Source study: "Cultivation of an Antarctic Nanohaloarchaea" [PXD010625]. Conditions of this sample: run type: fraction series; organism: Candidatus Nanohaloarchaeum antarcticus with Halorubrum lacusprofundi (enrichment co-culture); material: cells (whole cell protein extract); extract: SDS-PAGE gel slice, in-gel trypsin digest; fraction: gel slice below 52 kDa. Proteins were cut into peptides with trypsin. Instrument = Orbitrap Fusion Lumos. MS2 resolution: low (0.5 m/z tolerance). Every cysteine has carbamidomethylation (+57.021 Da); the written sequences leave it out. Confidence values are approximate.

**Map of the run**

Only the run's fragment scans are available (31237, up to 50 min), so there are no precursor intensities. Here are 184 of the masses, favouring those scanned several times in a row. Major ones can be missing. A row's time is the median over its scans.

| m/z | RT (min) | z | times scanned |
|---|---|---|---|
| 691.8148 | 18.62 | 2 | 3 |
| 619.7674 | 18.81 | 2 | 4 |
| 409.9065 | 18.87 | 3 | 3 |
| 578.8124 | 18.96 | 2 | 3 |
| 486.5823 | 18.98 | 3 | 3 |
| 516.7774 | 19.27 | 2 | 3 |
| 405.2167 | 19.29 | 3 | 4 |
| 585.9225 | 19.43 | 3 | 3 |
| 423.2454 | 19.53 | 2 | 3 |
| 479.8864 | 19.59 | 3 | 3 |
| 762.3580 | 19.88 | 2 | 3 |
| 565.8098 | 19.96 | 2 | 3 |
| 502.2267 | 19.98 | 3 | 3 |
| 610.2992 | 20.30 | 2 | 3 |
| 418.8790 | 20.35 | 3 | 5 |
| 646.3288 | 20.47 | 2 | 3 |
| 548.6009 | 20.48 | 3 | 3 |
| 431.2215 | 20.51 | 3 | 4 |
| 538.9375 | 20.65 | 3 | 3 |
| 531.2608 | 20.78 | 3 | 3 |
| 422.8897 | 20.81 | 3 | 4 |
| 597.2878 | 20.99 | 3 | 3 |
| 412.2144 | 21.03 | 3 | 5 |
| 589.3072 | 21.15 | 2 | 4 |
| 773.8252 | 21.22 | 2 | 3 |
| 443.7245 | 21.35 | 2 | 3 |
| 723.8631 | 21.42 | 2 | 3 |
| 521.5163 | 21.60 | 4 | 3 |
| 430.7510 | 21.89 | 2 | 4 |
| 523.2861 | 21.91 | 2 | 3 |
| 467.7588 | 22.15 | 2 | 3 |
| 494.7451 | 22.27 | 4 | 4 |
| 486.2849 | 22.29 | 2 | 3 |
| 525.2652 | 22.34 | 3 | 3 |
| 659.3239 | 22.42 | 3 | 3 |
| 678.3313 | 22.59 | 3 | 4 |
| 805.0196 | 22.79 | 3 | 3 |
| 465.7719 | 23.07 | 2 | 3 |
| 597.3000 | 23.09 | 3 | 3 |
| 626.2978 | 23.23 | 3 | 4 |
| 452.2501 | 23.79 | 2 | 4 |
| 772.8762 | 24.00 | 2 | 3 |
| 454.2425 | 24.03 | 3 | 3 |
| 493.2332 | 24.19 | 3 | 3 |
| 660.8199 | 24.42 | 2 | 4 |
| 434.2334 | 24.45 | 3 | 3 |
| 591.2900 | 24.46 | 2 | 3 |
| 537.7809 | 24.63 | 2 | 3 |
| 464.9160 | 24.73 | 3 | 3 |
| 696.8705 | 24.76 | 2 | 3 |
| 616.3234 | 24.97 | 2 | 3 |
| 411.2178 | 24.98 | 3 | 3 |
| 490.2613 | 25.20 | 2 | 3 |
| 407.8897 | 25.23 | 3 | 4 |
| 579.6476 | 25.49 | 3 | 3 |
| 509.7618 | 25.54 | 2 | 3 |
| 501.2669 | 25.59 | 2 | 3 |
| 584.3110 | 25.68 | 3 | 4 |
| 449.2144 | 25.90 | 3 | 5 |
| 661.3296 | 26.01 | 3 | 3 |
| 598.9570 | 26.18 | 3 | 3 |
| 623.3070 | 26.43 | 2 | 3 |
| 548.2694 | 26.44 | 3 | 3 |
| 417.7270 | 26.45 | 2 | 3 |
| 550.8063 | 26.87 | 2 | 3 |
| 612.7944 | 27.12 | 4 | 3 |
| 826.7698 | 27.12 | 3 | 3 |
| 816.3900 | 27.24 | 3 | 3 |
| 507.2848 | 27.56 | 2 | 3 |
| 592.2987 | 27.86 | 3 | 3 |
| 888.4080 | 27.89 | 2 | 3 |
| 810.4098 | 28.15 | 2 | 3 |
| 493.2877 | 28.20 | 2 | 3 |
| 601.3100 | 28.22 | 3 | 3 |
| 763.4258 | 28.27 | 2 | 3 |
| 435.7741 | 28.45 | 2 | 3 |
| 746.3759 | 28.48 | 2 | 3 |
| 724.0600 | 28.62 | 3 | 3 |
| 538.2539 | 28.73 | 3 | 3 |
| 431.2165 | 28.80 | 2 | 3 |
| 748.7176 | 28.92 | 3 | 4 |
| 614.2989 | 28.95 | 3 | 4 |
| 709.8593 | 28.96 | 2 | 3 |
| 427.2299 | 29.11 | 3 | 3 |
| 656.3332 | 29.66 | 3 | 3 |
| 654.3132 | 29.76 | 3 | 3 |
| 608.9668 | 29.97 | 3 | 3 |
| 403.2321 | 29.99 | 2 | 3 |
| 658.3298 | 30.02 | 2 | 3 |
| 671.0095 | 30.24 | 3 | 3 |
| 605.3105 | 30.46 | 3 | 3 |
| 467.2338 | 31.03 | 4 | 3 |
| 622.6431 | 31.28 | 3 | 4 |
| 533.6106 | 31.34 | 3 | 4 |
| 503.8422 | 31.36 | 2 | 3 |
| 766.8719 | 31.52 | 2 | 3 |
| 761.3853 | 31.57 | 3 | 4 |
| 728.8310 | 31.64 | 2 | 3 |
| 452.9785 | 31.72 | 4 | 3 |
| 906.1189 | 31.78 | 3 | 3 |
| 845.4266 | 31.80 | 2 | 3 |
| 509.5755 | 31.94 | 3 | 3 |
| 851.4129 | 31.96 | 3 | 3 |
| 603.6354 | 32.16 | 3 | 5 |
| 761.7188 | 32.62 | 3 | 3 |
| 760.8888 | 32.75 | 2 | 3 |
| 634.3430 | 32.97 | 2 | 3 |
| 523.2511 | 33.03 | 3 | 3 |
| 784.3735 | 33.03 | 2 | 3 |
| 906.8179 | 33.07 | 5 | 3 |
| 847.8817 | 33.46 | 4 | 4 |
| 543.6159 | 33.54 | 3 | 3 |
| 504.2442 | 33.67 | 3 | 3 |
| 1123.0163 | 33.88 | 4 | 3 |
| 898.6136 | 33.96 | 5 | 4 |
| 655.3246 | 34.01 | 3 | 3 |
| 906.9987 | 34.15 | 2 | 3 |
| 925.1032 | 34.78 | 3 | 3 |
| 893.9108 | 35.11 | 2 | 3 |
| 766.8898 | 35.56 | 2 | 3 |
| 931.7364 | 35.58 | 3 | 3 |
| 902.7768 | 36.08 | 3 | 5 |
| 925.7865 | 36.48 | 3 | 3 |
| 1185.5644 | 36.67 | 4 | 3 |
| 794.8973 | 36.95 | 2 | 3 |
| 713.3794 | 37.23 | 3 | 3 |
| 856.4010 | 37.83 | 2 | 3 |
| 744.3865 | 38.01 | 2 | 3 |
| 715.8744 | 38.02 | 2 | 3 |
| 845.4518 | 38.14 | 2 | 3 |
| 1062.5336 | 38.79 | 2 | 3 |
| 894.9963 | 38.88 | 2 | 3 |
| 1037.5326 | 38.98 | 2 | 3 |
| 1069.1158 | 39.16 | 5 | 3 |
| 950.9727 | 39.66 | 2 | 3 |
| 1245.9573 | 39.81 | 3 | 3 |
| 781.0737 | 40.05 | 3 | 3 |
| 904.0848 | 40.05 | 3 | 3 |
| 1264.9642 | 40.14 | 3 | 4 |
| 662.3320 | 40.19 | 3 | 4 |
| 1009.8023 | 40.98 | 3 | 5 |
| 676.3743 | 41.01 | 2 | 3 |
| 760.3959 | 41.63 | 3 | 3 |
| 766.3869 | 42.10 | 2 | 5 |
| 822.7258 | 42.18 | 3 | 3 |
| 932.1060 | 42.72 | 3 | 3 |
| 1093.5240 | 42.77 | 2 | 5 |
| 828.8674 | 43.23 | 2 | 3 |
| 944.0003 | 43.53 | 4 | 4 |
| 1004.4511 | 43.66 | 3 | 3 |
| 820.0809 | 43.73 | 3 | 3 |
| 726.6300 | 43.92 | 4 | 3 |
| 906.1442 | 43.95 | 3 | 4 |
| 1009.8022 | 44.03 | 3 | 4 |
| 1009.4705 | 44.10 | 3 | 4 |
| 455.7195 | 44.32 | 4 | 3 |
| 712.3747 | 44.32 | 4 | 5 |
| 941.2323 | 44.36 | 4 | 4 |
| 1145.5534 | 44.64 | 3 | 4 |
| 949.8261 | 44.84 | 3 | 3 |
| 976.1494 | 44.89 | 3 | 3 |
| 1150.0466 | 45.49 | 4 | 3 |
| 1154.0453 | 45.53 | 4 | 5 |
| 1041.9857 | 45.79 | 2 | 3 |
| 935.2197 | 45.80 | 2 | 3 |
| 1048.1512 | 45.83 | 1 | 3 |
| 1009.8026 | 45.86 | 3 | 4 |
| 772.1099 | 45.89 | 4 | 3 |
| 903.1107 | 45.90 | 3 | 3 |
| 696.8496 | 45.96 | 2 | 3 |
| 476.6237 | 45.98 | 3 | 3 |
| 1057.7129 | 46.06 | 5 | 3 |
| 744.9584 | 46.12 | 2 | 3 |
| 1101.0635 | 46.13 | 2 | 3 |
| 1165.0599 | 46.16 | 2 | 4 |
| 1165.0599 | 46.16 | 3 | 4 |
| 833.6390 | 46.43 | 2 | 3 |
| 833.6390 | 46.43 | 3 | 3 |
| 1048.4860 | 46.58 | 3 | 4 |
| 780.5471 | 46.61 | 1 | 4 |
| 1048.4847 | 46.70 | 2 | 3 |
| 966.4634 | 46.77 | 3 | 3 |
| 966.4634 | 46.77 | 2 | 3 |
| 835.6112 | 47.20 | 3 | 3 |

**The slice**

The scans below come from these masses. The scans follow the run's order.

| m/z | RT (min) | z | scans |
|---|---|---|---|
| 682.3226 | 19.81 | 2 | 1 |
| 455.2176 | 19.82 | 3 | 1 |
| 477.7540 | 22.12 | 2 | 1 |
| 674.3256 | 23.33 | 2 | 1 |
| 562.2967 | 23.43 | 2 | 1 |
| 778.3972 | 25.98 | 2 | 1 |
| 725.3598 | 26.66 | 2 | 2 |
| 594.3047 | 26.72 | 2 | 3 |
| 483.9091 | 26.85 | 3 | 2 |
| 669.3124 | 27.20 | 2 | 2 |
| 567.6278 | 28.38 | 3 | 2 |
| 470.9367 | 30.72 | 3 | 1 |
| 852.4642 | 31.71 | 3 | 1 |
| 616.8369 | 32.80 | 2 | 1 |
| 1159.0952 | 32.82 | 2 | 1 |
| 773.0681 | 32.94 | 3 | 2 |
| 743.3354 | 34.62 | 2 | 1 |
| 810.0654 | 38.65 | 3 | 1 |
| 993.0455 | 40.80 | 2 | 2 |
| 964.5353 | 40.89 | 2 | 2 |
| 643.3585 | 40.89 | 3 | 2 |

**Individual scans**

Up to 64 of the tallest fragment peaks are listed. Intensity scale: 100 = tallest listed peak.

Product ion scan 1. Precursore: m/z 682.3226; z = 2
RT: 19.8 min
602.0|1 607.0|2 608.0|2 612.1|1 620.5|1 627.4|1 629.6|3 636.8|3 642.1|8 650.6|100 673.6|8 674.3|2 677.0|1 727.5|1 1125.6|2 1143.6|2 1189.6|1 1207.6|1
Labelled peaks: [(627.4, "b5"), (673.6, "p-H2O^2+")]
Suggested sequence: RNELNQM[+15.9949]ASER
P(correct): 90%
Lower-ranked matches: none

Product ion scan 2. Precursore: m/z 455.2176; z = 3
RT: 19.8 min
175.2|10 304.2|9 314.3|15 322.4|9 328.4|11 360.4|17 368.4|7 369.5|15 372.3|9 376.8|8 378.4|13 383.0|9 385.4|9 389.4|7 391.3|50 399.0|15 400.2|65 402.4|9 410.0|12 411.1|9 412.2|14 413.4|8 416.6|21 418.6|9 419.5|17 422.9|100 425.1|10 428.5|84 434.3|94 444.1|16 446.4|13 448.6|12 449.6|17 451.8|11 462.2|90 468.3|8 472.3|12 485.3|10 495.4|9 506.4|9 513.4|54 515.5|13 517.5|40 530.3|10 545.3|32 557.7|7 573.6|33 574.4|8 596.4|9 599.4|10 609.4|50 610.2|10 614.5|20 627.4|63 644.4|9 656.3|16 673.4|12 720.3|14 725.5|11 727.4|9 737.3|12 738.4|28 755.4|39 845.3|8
Labelled peaks: [(175.2, "y1"), (304.2, "y2"), (314.3, "b5^2+"), (369.5, "y6^2+ or b6-H2O^2+"), (372.3, "a3"), (378.4, "b6^2+"), (391.3, "y3"), (400.2, "b3"), (451.8, "b7^2+"), (462.2, "y4"), (513.4, "b4"), (609.4, "y5"), (610.2, "y5 13C"), (627.4, "b5"), (737.3, "y6"), (755.4, "b6")]
Suggested sequence: RNELNQM[+15.9949]ASER
P(correct): 99%
Lower-ranked matches: none

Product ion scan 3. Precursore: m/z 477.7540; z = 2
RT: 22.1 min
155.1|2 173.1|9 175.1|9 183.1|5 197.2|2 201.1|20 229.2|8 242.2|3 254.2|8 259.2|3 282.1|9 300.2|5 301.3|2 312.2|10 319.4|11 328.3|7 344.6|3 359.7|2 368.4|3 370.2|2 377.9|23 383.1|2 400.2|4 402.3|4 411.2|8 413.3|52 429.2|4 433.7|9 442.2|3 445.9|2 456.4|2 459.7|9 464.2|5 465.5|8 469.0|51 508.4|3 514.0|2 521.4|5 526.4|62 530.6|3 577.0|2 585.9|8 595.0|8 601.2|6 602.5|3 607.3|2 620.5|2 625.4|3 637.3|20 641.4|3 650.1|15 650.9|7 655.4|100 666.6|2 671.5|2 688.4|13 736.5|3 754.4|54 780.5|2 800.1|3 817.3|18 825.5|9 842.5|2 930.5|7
Labelled peaks: [(173.1, "a2"), (175.1, "y1"), (183.1, "b2-H2O"), (201.1, "b2"), (282.1, "b3-H2O"), (300.2, "b3"), (312.2, "y2"), (319.4, "y5-H2O^2+"), (328.3, "y5^2+"), (377.9, "y6^2+"), (411.2, "b4-H2O"), (413.3, "y3"), (429.2, "b4"), (469.0, "p-H2O^2+"), (508.4, "y4-H2O"), (526.4, "y4"), (625.4, "b6-H2O"), (637.3, "y5-H2O"), (655.4, "y5"), (736.5, "y6-H2O"), (754.4, "y6"), (780.5, "b7"), (825.5, "y7")]
Suggested sequence: EAVELTHR
P(correct): 99%
Lower-ranked matches: none

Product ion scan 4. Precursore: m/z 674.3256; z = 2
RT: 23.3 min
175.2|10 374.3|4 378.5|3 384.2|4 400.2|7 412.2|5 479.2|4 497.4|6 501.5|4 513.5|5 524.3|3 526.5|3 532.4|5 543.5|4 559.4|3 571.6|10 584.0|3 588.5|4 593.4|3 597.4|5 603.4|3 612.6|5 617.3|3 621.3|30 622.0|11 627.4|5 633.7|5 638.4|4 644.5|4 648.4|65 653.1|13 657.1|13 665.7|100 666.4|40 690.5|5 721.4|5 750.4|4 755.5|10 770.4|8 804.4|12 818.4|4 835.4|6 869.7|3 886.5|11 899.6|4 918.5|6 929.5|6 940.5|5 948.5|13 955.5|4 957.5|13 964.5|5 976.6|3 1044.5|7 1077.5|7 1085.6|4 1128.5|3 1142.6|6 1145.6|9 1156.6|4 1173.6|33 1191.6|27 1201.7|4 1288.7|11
Against scan 2, this peptide measures about 15.99 Da lighter. Recurring here: scan 2's b3, b4, b5, b6 and y1. Moved by the same mass: that scan's y5 to 593.4, y6 to 721.4.
Labelled peaks: [(175.2, "y1"), (374.3, "y3-NH3"), (400.2, "b3"), (513.5, "b4"), (593.4, "y5"), (627.4, "b5"), (665.7, "p-H2O^2+"), (721.4, "y6"), (755.5, "b6"), (818.4, "y7-NH3"), (835.4, "y7"), (886.5, "b7"), (929.5, "a8"), (940.5, "b8-NH3"), (948.5, "y8"), (957.5, "b8"), (1044.5, "b9"), (1077.5, "y9"), (1145.6, "a10"), (1156.6, "b10-NH3"), (1173.6, "b10"), (1191.6, "y10")]
Suggested sequence: RNELNQMASER
P(correct): 99%
Lower-ranked matches: none

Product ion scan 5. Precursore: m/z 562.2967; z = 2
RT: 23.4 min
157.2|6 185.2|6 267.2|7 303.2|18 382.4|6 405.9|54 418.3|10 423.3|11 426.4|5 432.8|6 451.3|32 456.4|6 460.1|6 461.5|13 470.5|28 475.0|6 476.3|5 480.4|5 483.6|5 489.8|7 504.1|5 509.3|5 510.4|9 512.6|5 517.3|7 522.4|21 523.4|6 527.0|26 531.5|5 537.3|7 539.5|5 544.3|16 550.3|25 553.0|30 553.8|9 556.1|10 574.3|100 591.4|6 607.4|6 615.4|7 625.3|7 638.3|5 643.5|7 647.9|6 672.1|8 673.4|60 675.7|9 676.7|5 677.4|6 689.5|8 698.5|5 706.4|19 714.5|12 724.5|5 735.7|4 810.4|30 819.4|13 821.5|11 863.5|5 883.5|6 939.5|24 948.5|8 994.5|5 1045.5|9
Labelled peaks: [(185.2, "b2"), (303.2, "y3"), (405.9, "y8^2+"), (418.3, "y4"), (423.3, "a4"), (451.3, "b4"), (461.5, "y9-H2O^2+"), (470.5, "y9^2+"), (517.3, "y5"), (522.4, "a5"), (527.0, "y10^2+"), (550.3, "b5"), (553.0, "p-H2O^2+"), (574.3, "y6"), (607.4, "b6"), (673.4, "y7"), (706.4, "b7"), (810.4, "y8"), (821.5, "b8"), (939.5, "y9")]
Suggested sequence: ALEHVGVDAGR
P(correct): 99%
Lower-ranked matches: none

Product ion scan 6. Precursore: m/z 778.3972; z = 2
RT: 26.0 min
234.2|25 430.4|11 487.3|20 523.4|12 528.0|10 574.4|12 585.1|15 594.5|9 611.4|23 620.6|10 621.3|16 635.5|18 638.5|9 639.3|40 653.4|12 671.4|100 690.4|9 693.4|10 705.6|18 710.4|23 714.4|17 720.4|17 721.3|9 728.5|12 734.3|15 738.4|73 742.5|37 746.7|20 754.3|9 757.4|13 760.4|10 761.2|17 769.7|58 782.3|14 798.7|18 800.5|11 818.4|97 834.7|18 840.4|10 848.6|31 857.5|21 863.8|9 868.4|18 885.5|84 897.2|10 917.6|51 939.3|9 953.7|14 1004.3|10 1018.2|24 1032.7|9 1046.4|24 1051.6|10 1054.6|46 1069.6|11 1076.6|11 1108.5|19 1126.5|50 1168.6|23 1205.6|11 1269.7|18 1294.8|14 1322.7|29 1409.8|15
Labelled peaks: [(234.2, "y2"), (430.4, "y4"), (487.3, "y5"), (528.0, "y10^2+"), (574.4, "y6"), (585.1, "y11^2+"), (611.4, "a7"), (621.3, "b7-H2O"), (635.5, "y12^2+"), (639.3, "b7"), (653.4, "y7-H2O"), (671.4, "y7"), (710.4, "a8"), (714.4, "y14^2+"), (720.4, "b8-H2O"), (721.3, "b8-H2O 13C"), (738.4, "b8"), (769.7, "p-H2O^2+"), (800.5, "y8-H2O"), (818.4, "y8"), (868.4, "b9-NH3"), (885.5, "b9"), (917.6, "y9"), (1051.6, "b11-H2O"), (1054.6, "y10"), (1069.6, "b11"), (1108.5, "b12-H2O"), (1126.5, "b12"), (1168.6, "y11"), (1205.6, "b13-H2O"), (1269.7, "y12"), (1322.7, "b14"), (1409.8, "b15")]
Suggested sequence: GASATNHVFPSGPVSK
P(correct): 99%
Lower-ranked matches: none

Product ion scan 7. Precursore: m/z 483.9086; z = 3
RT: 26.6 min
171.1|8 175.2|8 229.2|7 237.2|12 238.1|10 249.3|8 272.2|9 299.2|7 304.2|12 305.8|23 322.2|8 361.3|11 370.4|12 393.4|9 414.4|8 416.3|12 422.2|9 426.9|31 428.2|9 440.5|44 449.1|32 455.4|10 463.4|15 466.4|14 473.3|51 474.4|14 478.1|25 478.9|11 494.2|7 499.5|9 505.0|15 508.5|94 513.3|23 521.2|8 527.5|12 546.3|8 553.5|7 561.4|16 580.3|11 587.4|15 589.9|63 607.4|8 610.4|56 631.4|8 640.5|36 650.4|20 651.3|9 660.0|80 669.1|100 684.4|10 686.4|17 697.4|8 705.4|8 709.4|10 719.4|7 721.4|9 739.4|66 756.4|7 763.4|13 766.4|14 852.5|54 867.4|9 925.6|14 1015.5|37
Labelled peaks: [(171.1, "b2"), (175.2, "y1"), (237.2, "y5^2+"), (272.2, "y2 or b3"), (305.8, "y6^2+"), (370.4, "y7^2+"), (416.3, "y4"), (426.9, "y8^2+"), (473.3, "y5"), (474.4, "y5 13C"), (478.1, "p-H2O^3+"), (508.5, "y9^2+"), (546.3, "b10^2+"), (580.3, "b5-H2O"), (589.9, "y10^2+ or b11^2+"), (610.4, "y6"), (640.5, "y11^2+"), (660.0, "y12-H2O^2+"), (669.1, "y12^2+"), (739.4, "y7"), (852.5, "y8"), (1015.5, "y9")]
Suggested sequence: LGTYYLEHGGSPR
P(correct): 99%
Lower-ranked matches: none

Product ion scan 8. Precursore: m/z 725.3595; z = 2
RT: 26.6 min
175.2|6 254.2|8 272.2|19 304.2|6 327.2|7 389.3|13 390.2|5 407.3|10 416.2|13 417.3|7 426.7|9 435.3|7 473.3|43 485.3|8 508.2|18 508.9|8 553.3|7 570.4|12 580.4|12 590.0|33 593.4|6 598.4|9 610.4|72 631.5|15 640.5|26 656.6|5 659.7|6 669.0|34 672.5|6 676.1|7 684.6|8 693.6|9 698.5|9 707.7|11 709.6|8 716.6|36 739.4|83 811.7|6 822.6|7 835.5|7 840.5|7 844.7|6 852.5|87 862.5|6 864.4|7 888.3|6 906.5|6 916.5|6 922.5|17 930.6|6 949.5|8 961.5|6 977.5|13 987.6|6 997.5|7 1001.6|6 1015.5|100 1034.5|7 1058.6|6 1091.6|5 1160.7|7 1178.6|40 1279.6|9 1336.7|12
The same neutral mass as scan 7, at another charge and at about the same time. The peaks in common include that scan's y6, y7, y8, y8^2+, y9, y9^2+, y11^2+ and y12^2+.
Labelled peaks: [(175.2, "y1"), (254.2, "b3-H2O or y2-H2O"), (272.2, "y2 or b3"), (407.3, "a4"), (416.2, "y4"), (426.7, "y8^2+"), (435.3, "b4"), (473.3, "y5"), (508.2, "y9^2+"), (570.4, "a5"), (580.4, "b5-H2O"), (590.0, "y10^2+ or b11^2+"), (593.4, "y6-NH3"), (598.4, "b5"), (610.4, "y6"), (631.5, "y11-H2O^2+"), (640.5, "y11^2+"), (669.0, "y12^2+"), (716.6, "p-H2O^2+"), (739.4, "y7"), (822.6, "b7-H2O"), (835.5, "y8-NH3"), (840.5, "b7"), (852.5, "y8"), (949.5, "a8"), (977.5, "b8"), (997.5, "y9-H2O"), (1015.5, "y9"), (1034.5, "b9"), (1091.6, "b10"), (1178.6, "y10"), (1279.6, "y11"), (1336.7, "y12")]
Suggested sequence: LGTYYLEHGGSPR
P(correct): 99%
Lower-ranked matches: none

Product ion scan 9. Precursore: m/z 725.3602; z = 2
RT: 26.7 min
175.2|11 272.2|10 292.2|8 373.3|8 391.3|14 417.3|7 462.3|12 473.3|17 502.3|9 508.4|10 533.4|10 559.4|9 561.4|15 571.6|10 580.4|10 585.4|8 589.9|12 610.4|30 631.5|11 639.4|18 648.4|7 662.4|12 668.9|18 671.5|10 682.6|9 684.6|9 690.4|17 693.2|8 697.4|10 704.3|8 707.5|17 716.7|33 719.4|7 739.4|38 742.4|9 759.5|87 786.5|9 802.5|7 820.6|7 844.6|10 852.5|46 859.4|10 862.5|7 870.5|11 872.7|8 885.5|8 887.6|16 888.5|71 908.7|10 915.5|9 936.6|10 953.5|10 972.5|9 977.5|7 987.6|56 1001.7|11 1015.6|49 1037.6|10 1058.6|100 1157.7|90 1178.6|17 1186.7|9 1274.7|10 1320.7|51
The same precursor as scan 8 and at about the same time. The peaks in common include scan 8's y1, y5, y6, y7, y8, y9, y9^2+ and y12^2+.
Labelled peaks: [(175.2, "y1"), (272.2, "y2 or b3"), (417.3, "b4-H2O"), (473.3, "y5"), (508.4, "y9^2+"), (580.4, "b5-H2O"), (589.9, "y10^2+ or b11^2+"), (610.4, "y6"), (631.5, "y11-H2O^2+"), (668.9, "y12^2+"), (716.7, "p-H2O^2+"), (739.4, "y7"), (852.5, "y8"), (977.5, "b8"), (1015.6, "y9"), (1178.6, "y10 or b11")]
Suggested sequence: LGTYYLEHGGSPR
P(correct): 99%
Lower-ranked matches: none

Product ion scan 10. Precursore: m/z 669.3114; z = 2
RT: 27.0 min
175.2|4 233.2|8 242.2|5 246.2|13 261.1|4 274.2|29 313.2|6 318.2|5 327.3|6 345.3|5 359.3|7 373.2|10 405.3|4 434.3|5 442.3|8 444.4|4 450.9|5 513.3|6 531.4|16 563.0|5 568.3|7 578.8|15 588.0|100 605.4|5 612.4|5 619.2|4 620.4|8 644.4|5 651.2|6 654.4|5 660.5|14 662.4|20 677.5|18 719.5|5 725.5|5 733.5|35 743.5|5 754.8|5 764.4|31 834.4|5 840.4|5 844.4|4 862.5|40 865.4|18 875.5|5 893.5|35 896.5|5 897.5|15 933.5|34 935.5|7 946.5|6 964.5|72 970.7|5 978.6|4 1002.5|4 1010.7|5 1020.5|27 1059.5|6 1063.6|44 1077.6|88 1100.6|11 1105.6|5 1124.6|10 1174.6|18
Labelled peaks: [(175.2, "y1"), (233.2, "a2"), (261.1, "b2"), (274.2, "y2"), (318.2, "b3"), (327.3, "y3-H2O"), (345.3, "y3"), (405.3, "b4"), (513.3, "y5-H2O"), (531.4, "y5"), (578.8, "y12-H2O^2+"), (588.0, "y12^2+"), (605.4, "b6"), (644.4, "y6-H2O"), (660.5, "p-H2O^2+"), (662.4, "y6"), (733.5, "y7"), (844.4, "y8-H2O"), (862.5, "y8"), (933.5, "y9"), (1002.5, "y10-H2O"), (1020.5, "y10"), (1059.5, "y11-H2O"), (1077.6, "y11"), (1174.6, "y12")]
Suggested sequence: YPGSAEAMGEAVR
P(correct): 99%
Lower-ranked matches: none

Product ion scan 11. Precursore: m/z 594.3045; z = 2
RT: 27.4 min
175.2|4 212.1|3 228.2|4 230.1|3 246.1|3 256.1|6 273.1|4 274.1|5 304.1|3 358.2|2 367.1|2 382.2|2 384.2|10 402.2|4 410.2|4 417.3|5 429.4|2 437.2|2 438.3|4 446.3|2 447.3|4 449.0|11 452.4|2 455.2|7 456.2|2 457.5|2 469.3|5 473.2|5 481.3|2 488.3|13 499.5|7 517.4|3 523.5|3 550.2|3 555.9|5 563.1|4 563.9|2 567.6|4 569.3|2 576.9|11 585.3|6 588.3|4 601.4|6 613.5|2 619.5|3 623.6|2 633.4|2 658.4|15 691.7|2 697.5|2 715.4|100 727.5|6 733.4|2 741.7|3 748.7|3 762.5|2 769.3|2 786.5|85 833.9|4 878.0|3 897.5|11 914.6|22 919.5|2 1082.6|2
Labelled peaks: [(175.2, "y1"), (246.1, "a3"), (256.1, "b3-H2O"), (274.1, "b3"), (304.1, "y2"), (358.2, "y7^2+"), (384.2, "b4-H2O"), (402.2, "b4"), (417.3, "y3"), (449.0, "y9-H2O^2+"), (455.2, "b5-H2O"), (473.2, "b5"), (488.3, "y4"), (569.3, "b7-H2O"), (601.4, "y5"), (658.4, "y6"), (697.5, "y7-H2O"), (715.4, "y7"), (786.5, "y8"), (897.5, "y9-NH3"), (914.6, "y9")]
Suggested sequence: DGTQAGGLALER
P(correct): 99%
Lower-ranked matches: none

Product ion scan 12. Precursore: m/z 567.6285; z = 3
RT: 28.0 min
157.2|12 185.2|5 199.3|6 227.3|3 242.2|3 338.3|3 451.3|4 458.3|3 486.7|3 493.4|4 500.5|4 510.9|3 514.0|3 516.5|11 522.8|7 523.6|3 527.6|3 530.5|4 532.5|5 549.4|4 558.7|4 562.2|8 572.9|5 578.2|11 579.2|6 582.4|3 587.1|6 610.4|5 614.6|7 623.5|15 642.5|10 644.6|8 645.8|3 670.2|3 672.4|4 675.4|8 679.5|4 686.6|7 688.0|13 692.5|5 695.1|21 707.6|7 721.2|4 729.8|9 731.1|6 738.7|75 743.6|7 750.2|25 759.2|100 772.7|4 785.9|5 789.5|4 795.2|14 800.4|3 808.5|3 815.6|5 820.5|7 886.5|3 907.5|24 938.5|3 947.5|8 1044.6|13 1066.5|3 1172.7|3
Labelled peaks: [(157.2, "a2 or y1-H2O"), (185.2, "b2"), (242.2, "b3"), (338.3, "y2"), (451.3, "y3"), (522.8, "y8^2+"), (578.2, "y9-H2O^2+ or y9-NH3^2+"), (587.1, "y9^2+"), (644.6, "y10^2+"), (675.4, "y5-NH3"), (692.5, "y5"), (695.1, "y11^2+"), (750.2, "y13-H2O^2+"), (759.2, "y13^2+"), (815.6, "y14^2+"), (820.5, "y6"), (907.5, "y7"), (1044.6, "y8"), (1172.7, "y9")]
Suggested sequence: ALGATDQHSQLQLYR
P(correct): 99%
Lower-ranked matches: none

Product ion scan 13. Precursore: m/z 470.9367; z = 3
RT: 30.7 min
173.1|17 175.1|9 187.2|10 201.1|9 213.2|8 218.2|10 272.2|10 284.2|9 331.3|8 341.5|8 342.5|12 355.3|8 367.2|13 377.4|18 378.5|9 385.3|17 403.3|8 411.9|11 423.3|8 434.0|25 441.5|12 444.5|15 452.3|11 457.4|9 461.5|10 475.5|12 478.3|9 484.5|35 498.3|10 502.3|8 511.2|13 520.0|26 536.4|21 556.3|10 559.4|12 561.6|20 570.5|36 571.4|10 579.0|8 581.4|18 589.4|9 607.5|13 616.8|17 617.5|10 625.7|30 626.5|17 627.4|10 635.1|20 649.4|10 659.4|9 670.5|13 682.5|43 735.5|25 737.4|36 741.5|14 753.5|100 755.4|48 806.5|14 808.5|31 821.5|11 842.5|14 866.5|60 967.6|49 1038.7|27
Labelled peaks: [(201.1, "y2-NH3"), (218.2, "y2"), (272.2, "b3"), (331.3, "y3"), (355.3, "b4-H2O"), (377.4, "y7^2+"), (434.0, "y8^2+"), (444.5, "y4"), (475.5, "b10-H2O^2+ or y9-H2O^2+"), (484.5, "y9^2+ or b10^2+"), (520.0, "y10^2+"), (570.5, "y11^2+"), (581.4, "y5"), (635.1, "y12^2+"), (670.5, "y13^2+"), (682.5, "y6"), (753.5, "y7"), (866.5, "y8"), (967.6, "y9"), (1038.7, "y10")]
Suggested sequence: AAETATLATHLLAK
P(correct): 99%
Lower-ranked matches: none

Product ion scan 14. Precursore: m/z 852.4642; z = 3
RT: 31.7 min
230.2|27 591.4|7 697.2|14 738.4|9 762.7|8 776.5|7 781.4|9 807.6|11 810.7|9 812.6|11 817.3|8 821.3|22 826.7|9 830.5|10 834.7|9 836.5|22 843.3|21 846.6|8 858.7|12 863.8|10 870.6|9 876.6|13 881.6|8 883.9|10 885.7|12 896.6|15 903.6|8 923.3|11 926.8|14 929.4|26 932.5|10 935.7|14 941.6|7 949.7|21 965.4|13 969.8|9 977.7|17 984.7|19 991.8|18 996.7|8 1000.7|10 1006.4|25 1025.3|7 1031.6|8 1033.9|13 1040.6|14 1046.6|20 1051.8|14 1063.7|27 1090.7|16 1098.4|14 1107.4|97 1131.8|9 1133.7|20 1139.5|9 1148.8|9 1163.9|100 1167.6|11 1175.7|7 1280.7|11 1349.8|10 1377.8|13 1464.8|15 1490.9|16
Labelled peaks: [(230.2, "b2"), (776.5, "y20^3+"), (821.3, "y14^2+"), (836.5, "y7"), (846.6, "p-H2O^3+"), (932.5, "y8-NH3"), (949.7, "y8 or y16^2+"), (977.7, "b17^2+"), (1006.4, "y17^2+"), (1046.6, "y9"), (1063.7, "y18^2+"), (1107.4, "y19^2+"), (1163.9, "y20^2+"), (1175.7, "y10")]
Suggested sequence: TQISDLEQPVRIEPLPHQEVVK
P(correct): 90%
Lower-ranked matches: none

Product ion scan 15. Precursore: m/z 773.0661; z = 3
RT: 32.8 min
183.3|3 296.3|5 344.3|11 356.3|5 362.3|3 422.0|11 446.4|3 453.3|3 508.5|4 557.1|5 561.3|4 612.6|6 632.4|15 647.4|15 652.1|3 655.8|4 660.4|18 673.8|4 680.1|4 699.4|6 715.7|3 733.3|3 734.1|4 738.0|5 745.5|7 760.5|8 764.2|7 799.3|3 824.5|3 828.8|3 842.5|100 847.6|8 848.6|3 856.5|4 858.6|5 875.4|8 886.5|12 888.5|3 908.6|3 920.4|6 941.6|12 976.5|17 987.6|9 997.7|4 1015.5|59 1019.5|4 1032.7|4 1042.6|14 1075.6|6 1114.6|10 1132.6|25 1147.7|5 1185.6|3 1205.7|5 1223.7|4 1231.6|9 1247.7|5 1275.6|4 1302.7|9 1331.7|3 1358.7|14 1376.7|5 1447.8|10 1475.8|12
Labelled peaks: [(422.0, "y8^2+"), (446.4, "y4"), (508.5, "b9^2+"), (557.1, "b10^2+"), (561.3, "b5"), (632.4, "y6"), (652.1, "y12^2+"), (660.4, "b6"), (745.5, "y7"), (824.5, "y8-H2O"), (842.5, "y8"), (886.5, "b8"), (941.6, "y9"), (987.6, "a9"), (1015.5, "b9"), (1042.6, "y10"), (1114.6, "y20-H2O^2+"), (1205.7, "y11"), (1275.6, "b11"), (1302.7, "y12"), (1358.7, "b12-H2O"), (1376.7, "b12"), (1447.8, "a13"), (1475.8, "b13")]
Suggested sequence: AFRGEVPEEPYTVPIGEAVTR
P(correct): 99%
Lower-ranked matches: none

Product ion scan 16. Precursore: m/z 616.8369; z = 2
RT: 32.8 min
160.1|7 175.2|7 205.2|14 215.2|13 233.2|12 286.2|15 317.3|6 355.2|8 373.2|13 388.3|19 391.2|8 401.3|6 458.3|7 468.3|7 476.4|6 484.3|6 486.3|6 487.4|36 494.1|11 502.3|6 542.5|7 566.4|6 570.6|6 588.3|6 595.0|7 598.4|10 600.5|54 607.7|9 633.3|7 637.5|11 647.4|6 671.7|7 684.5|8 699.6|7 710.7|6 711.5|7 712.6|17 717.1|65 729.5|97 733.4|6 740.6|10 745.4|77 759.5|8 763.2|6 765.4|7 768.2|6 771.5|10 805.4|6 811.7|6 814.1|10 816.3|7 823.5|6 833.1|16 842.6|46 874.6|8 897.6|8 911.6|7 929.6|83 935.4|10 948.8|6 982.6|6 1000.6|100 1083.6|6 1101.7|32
Labelled peaks: [(175.2, "y1"), (205.2, "a2"), (215.2, "b2-H2O"), (233.2, "b2"), (286.2, "b3-H2O"), (317.3, "y3"), (373.2, "b4-H2O"), (388.3, "y4"), (391.2, "b4"), (476.4, "a5"), (486.3, "b5-H2O"), (487.4, "y5"), (600.5, "y6"), (607.7, "p-H2O^2+"), (633.3, "b6"), (711.5, "y7-H2O"), (729.5, "y7"), (842.6, "y8"), (911.6, "y9-H2O"), (929.6, "y9"), (982.6, "y10-H2O"), (1000.6, "y10"), (1083.6, "y11-H2O"), (1101.7, "y11")]
Suggested sequence: MTASLEIVAAAR
P(correct): 99%
Lower-ranked matches: none

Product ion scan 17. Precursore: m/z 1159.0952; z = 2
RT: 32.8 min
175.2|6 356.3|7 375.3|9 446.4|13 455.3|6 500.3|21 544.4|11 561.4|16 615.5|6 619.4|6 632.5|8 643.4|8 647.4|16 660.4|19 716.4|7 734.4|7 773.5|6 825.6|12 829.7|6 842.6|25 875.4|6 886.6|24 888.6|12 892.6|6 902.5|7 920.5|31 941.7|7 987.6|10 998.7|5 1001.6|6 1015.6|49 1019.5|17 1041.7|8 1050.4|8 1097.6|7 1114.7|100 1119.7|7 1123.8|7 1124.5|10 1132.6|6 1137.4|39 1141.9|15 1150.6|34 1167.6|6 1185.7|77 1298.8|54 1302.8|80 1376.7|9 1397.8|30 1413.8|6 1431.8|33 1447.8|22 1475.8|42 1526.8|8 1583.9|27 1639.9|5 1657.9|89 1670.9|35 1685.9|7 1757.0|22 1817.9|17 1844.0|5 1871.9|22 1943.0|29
The same neutral mass as scan 15, at another charge and at about the same time. Shared peaks include that scan's b9, b12, b13, y4, y6, y8, y9 and y12.
Labelled peaks: [(175.2, "y1"), (375.3, "y3 or b3"), (446.4, "y4"), (544.4, "b5-NH3"), (561.4, "b5"), (615.5, "y6-NH3"), (632.5, "y6"), (643.4, "b6-NH3"), (660.4, "b6"), (716.4, "y13^2+"), (825.6, "y8-NH3"), (829.7, "y15^2+"), (842.6, "y8"), (886.6, "b8"), (941.7, "y9"), (987.6, "a9"), (998.7, "b9-NH3"), (1015.6, "b9"), (1114.7, "y20-H2O^2+"), (1123.8, "y20^2+"), (1302.8, "y12"), (1376.7, "b12"), (1413.8, "y13-H2O"), (1431.8, "y13"), (1447.8, "a13"), (1475.8, "b13"), (1639.9, "y15-H2O"), (1657.9, "y15"), (1685.9, "b15"), (1757.0, "y16"), (1844.0, "a17"), (1871.9, "b17"), (1943.0, "y18 or b18")]
Suggested sequence: AFRGEVPEEPYTVPIGEAVTR
P(correct): 99%
Lower-ranked matches: none

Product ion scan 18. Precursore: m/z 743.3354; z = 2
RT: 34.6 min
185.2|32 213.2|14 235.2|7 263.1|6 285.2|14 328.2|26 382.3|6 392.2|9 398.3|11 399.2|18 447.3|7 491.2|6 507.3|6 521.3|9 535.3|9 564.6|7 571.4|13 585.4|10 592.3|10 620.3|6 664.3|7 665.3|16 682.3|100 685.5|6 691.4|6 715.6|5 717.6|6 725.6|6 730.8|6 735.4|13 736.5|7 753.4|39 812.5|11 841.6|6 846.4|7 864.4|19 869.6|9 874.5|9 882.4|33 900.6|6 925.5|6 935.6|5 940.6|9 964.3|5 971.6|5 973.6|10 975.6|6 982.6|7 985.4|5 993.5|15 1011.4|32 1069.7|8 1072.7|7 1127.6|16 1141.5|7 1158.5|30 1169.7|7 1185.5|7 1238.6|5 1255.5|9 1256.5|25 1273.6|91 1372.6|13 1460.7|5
Labelled peaks: [(185.2, "a2"), (213.2, "b2"), (285.2, "y2"), (328.2, "b3"), (382.3, "y3-NH3"), (399.2, "y3"), (447.3, "a4"), (585.4, "y4"), (664.3, "y5-H2O"), (665.3, "y5-NH3"), (682.3, "y5"), (753.4, "y6"), (864.4, "y7-H2O"), (882.4, "y7"), (993.5, "y8-H2O"), (1011.4, "y8"), (1069.7, "b9-H2O"), (1141.5, "y9-NH3"), (1158.5, "y9"), (1255.5, "y10-H2O"), (1256.5, "y10-NH3"), (1273.6, "y10"), (1372.6, "y11")]
Suggested sequence: IVDFEEAPWNHE
P(correct): 99%
Lower-ranked matches: none

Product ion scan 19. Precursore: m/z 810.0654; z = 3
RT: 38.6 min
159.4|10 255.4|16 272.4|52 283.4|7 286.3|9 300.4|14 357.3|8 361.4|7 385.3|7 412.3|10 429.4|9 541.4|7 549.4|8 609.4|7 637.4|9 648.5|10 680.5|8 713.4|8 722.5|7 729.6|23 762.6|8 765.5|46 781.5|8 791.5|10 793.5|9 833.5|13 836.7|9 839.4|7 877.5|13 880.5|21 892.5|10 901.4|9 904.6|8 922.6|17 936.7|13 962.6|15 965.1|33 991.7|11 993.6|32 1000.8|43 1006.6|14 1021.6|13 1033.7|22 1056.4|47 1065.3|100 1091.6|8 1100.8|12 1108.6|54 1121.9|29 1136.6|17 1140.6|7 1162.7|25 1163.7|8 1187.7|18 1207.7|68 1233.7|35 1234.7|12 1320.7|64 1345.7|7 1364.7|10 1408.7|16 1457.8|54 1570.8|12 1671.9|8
Labelled peaks: [(272.4, "a2"), (286.3, "y2-H2O"), (300.4, "b2"), (361.4, "y3"), (412.3, "b3-NH3"), (429.4, "b3"), (637.4, "y5"), (729.6, "y13^2+"), (765.5, "y7"), (836.7, "y15^2+"), (880.5, "y8"), (901.4, "y16^2+"), (936.7, "y17^2+"), (965.1, "y18^2+"), (991.7, "y19-H2O^2+"), (993.6, "y9"), (1000.8, "y19^2+"), (1065.3, "y20^2+"), (1108.6, "y10 or b10"), (1121.9, "y21^2+"), (1207.7, "y11"), (1320.7, "y12"), (1457.8, "y13"), (1570.8, "y14"), (1671.9, "y15")]
Suggested sequence: WIEAGAETLHLVDLDGAFEGER
P(correct): 99%
Lower-ranked matches: none

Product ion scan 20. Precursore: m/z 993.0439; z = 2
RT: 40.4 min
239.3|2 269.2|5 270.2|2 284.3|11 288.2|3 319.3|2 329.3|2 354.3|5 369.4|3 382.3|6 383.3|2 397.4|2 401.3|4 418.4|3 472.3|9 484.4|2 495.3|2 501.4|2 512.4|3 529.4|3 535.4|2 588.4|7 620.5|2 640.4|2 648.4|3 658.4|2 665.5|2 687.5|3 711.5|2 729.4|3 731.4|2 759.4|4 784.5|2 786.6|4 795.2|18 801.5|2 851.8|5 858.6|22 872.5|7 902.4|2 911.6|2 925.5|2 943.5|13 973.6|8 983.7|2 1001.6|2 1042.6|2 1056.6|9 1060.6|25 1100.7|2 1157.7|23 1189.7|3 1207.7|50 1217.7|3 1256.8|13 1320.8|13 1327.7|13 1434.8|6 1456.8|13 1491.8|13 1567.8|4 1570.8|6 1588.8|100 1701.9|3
Labelled peaks: nothing assigned
Suggested sequence: no reliable match

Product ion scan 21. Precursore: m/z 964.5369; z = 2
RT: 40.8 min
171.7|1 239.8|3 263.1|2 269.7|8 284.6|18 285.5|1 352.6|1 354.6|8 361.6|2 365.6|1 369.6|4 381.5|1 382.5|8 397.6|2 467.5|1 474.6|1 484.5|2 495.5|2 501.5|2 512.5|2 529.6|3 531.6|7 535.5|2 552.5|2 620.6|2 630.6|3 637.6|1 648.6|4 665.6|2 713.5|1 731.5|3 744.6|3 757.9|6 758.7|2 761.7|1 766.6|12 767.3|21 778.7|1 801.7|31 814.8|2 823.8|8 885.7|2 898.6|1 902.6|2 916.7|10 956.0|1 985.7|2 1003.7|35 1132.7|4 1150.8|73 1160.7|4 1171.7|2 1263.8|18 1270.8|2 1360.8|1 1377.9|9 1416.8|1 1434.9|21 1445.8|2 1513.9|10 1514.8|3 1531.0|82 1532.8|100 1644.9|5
Labelled peaks: [(369.6, "a4"), (531.6, "y5"), (630.6, "y6"), (648.6, "b7-NH3"), (665.6, "b7"), (744.6, "y7"), (761.7, "b8-NH3"), (766.6, "y15^2+"), (778.7, "b8"), (801.7, "y8"), (898.6, "y9-H2O"), (916.7, "y9"), (985.7, "y10-H2O"), (1003.7, "y10"), (1132.7, "y11-H2O"), (1150.8, "y11"), (1263.8, "y12"), (1377.9, "y13"), (1434.9, "y14"), (1513.9, "y15-H2O")]
Suggested sequence: LGILPGNIFSDGNVGLVSR
P(correct): 99%
Lower-ranked matches: none

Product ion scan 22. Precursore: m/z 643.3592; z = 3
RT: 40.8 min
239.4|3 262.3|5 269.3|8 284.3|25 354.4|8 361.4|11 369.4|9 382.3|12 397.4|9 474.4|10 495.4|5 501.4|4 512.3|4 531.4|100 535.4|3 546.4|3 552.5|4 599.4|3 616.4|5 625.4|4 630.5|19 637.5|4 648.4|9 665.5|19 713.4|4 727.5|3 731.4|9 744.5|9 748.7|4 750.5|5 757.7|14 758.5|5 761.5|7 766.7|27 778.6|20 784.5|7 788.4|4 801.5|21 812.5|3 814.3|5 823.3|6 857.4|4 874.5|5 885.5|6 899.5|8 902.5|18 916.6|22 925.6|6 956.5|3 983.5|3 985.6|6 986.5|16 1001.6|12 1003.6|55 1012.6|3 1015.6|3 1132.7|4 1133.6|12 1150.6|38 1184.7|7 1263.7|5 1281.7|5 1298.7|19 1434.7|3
Same neutral mass as scan 21, in a different charge state and at about the same time. Shared peaks include scan 21's y7, y8, y9, y10, y11, y12, y14 and y15^2+.
Labelled peaks: [(262.3, "y2"), (284.3, "b3"), (361.4, "y3"), (369.4, "a4"), (397.4, "b4"), (474.4, "y4"), (531.4, "y5"), (630.5, "y6"), (648.4, "b7-NH3"), (665.5, "b7"), (727.5, "y7-NH3"), (744.5, "y7"), (750.5, "a8"), (761.5, "b8-NH3"), (766.7, "y15^2+"), (778.6, "b8"), (801.5, "y8"), (823.3, "y16^2+"), (916.6, "y9"), (925.6, "b9"), (985.6, "y10-H2O"), (986.5, "y10-NH3"), (1003.6, "y10"), (1012.6, "b10"), (1132.7, "y11-H2O"), (1133.6, "y11-NH3"), (1150.6, "y11"), (1184.7, "b12"), (1263.7, "y12"), (1298.7, "b13"), (1434.7, "y14")]
Suggested sequence: LGILPGNIFSDGNVGLVSR
P(correct): 99%
Lower-ranked matches: none

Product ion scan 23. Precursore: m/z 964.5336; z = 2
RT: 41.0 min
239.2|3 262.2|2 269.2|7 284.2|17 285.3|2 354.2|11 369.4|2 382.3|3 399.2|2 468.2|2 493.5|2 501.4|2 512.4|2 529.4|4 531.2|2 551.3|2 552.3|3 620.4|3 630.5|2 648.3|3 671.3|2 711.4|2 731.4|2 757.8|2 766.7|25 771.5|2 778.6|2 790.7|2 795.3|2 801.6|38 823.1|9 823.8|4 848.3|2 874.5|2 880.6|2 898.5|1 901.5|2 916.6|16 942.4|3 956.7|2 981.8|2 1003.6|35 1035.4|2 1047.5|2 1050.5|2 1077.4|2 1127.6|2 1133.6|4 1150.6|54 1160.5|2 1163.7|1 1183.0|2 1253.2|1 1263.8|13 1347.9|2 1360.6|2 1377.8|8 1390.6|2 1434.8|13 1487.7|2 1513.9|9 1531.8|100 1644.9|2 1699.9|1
The same neutral mass as scan 22, at another charge and at about the same time. The peaks in common include scan 22's y8, y9, y10, y11, y12, y14, y15^2+ and y16^2+.
Labelled peaks: [(262.2, "y2"), (284.2, "b3"), (493.5, "y10-H2O^2+"), (630.5, "y6"), (648.3, "b7-NH3"), (766.7, "y15^2+"), (778.6, "b8"), (801.6, "y8"), (823.1, "y16^2+"), (916.6, "y9"), (1003.6, "y10"), (1127.6, "b11"), (1133.6, "y11-NH3"), (1150.6, "y11"), (1263.8, "y12"), (1360.6, "y13-NH3"), (1377.8, "y13"), (1434.8, "y14"), (1513.9, "y15-H2O"), (1531.8, "y15"), (1644.9, "y16")]
Suggested sequence: LGILPGNIFSDGNVGLVSR
P(correct): 99%
Lower-ranked matches: none

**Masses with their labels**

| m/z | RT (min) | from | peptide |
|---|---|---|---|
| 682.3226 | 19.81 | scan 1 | RNELNQM[+15.9949]ASER |
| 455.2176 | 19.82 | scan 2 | RNELNQM[+15.9949]ASER |
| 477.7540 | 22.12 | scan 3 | EAVELTHR |
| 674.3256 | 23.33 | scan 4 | RNELNQMASER |
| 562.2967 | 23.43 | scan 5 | ALEHVGVDAGR |
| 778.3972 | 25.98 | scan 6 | GASATNHVFPSGPVSK |
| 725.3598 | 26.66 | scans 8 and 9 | LGTYYLEHGGSPR |
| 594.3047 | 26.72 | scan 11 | DGTQAGGLALER |
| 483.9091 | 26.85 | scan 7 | LGTYYLEHGGSPR |
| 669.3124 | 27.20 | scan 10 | YPGSAEAMGEAVR |
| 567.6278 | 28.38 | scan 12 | ALGATDQHSQLQLYR |
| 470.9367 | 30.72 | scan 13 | AAETATLATHLLAK |
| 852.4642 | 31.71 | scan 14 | TQISDLEQPVRIEPLPHQEVVK |
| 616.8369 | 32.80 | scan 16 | MTASLEIVAAAR |
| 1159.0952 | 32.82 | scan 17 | AFRGEVPEEPYTVPIGEAVTR |
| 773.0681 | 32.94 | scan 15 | AFRGEVPEEPYTVPIGEAVTR |
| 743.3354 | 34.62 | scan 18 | IVDFEEAPWNHE |
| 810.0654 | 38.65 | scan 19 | WIEAGAETLHLVDLDGAFEGER |
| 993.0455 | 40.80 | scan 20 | no label |
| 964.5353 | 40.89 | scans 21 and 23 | LGILPGNIFSDGNVGLVSR |
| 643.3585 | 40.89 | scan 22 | LGILPGNIFSDGNVGLVSR |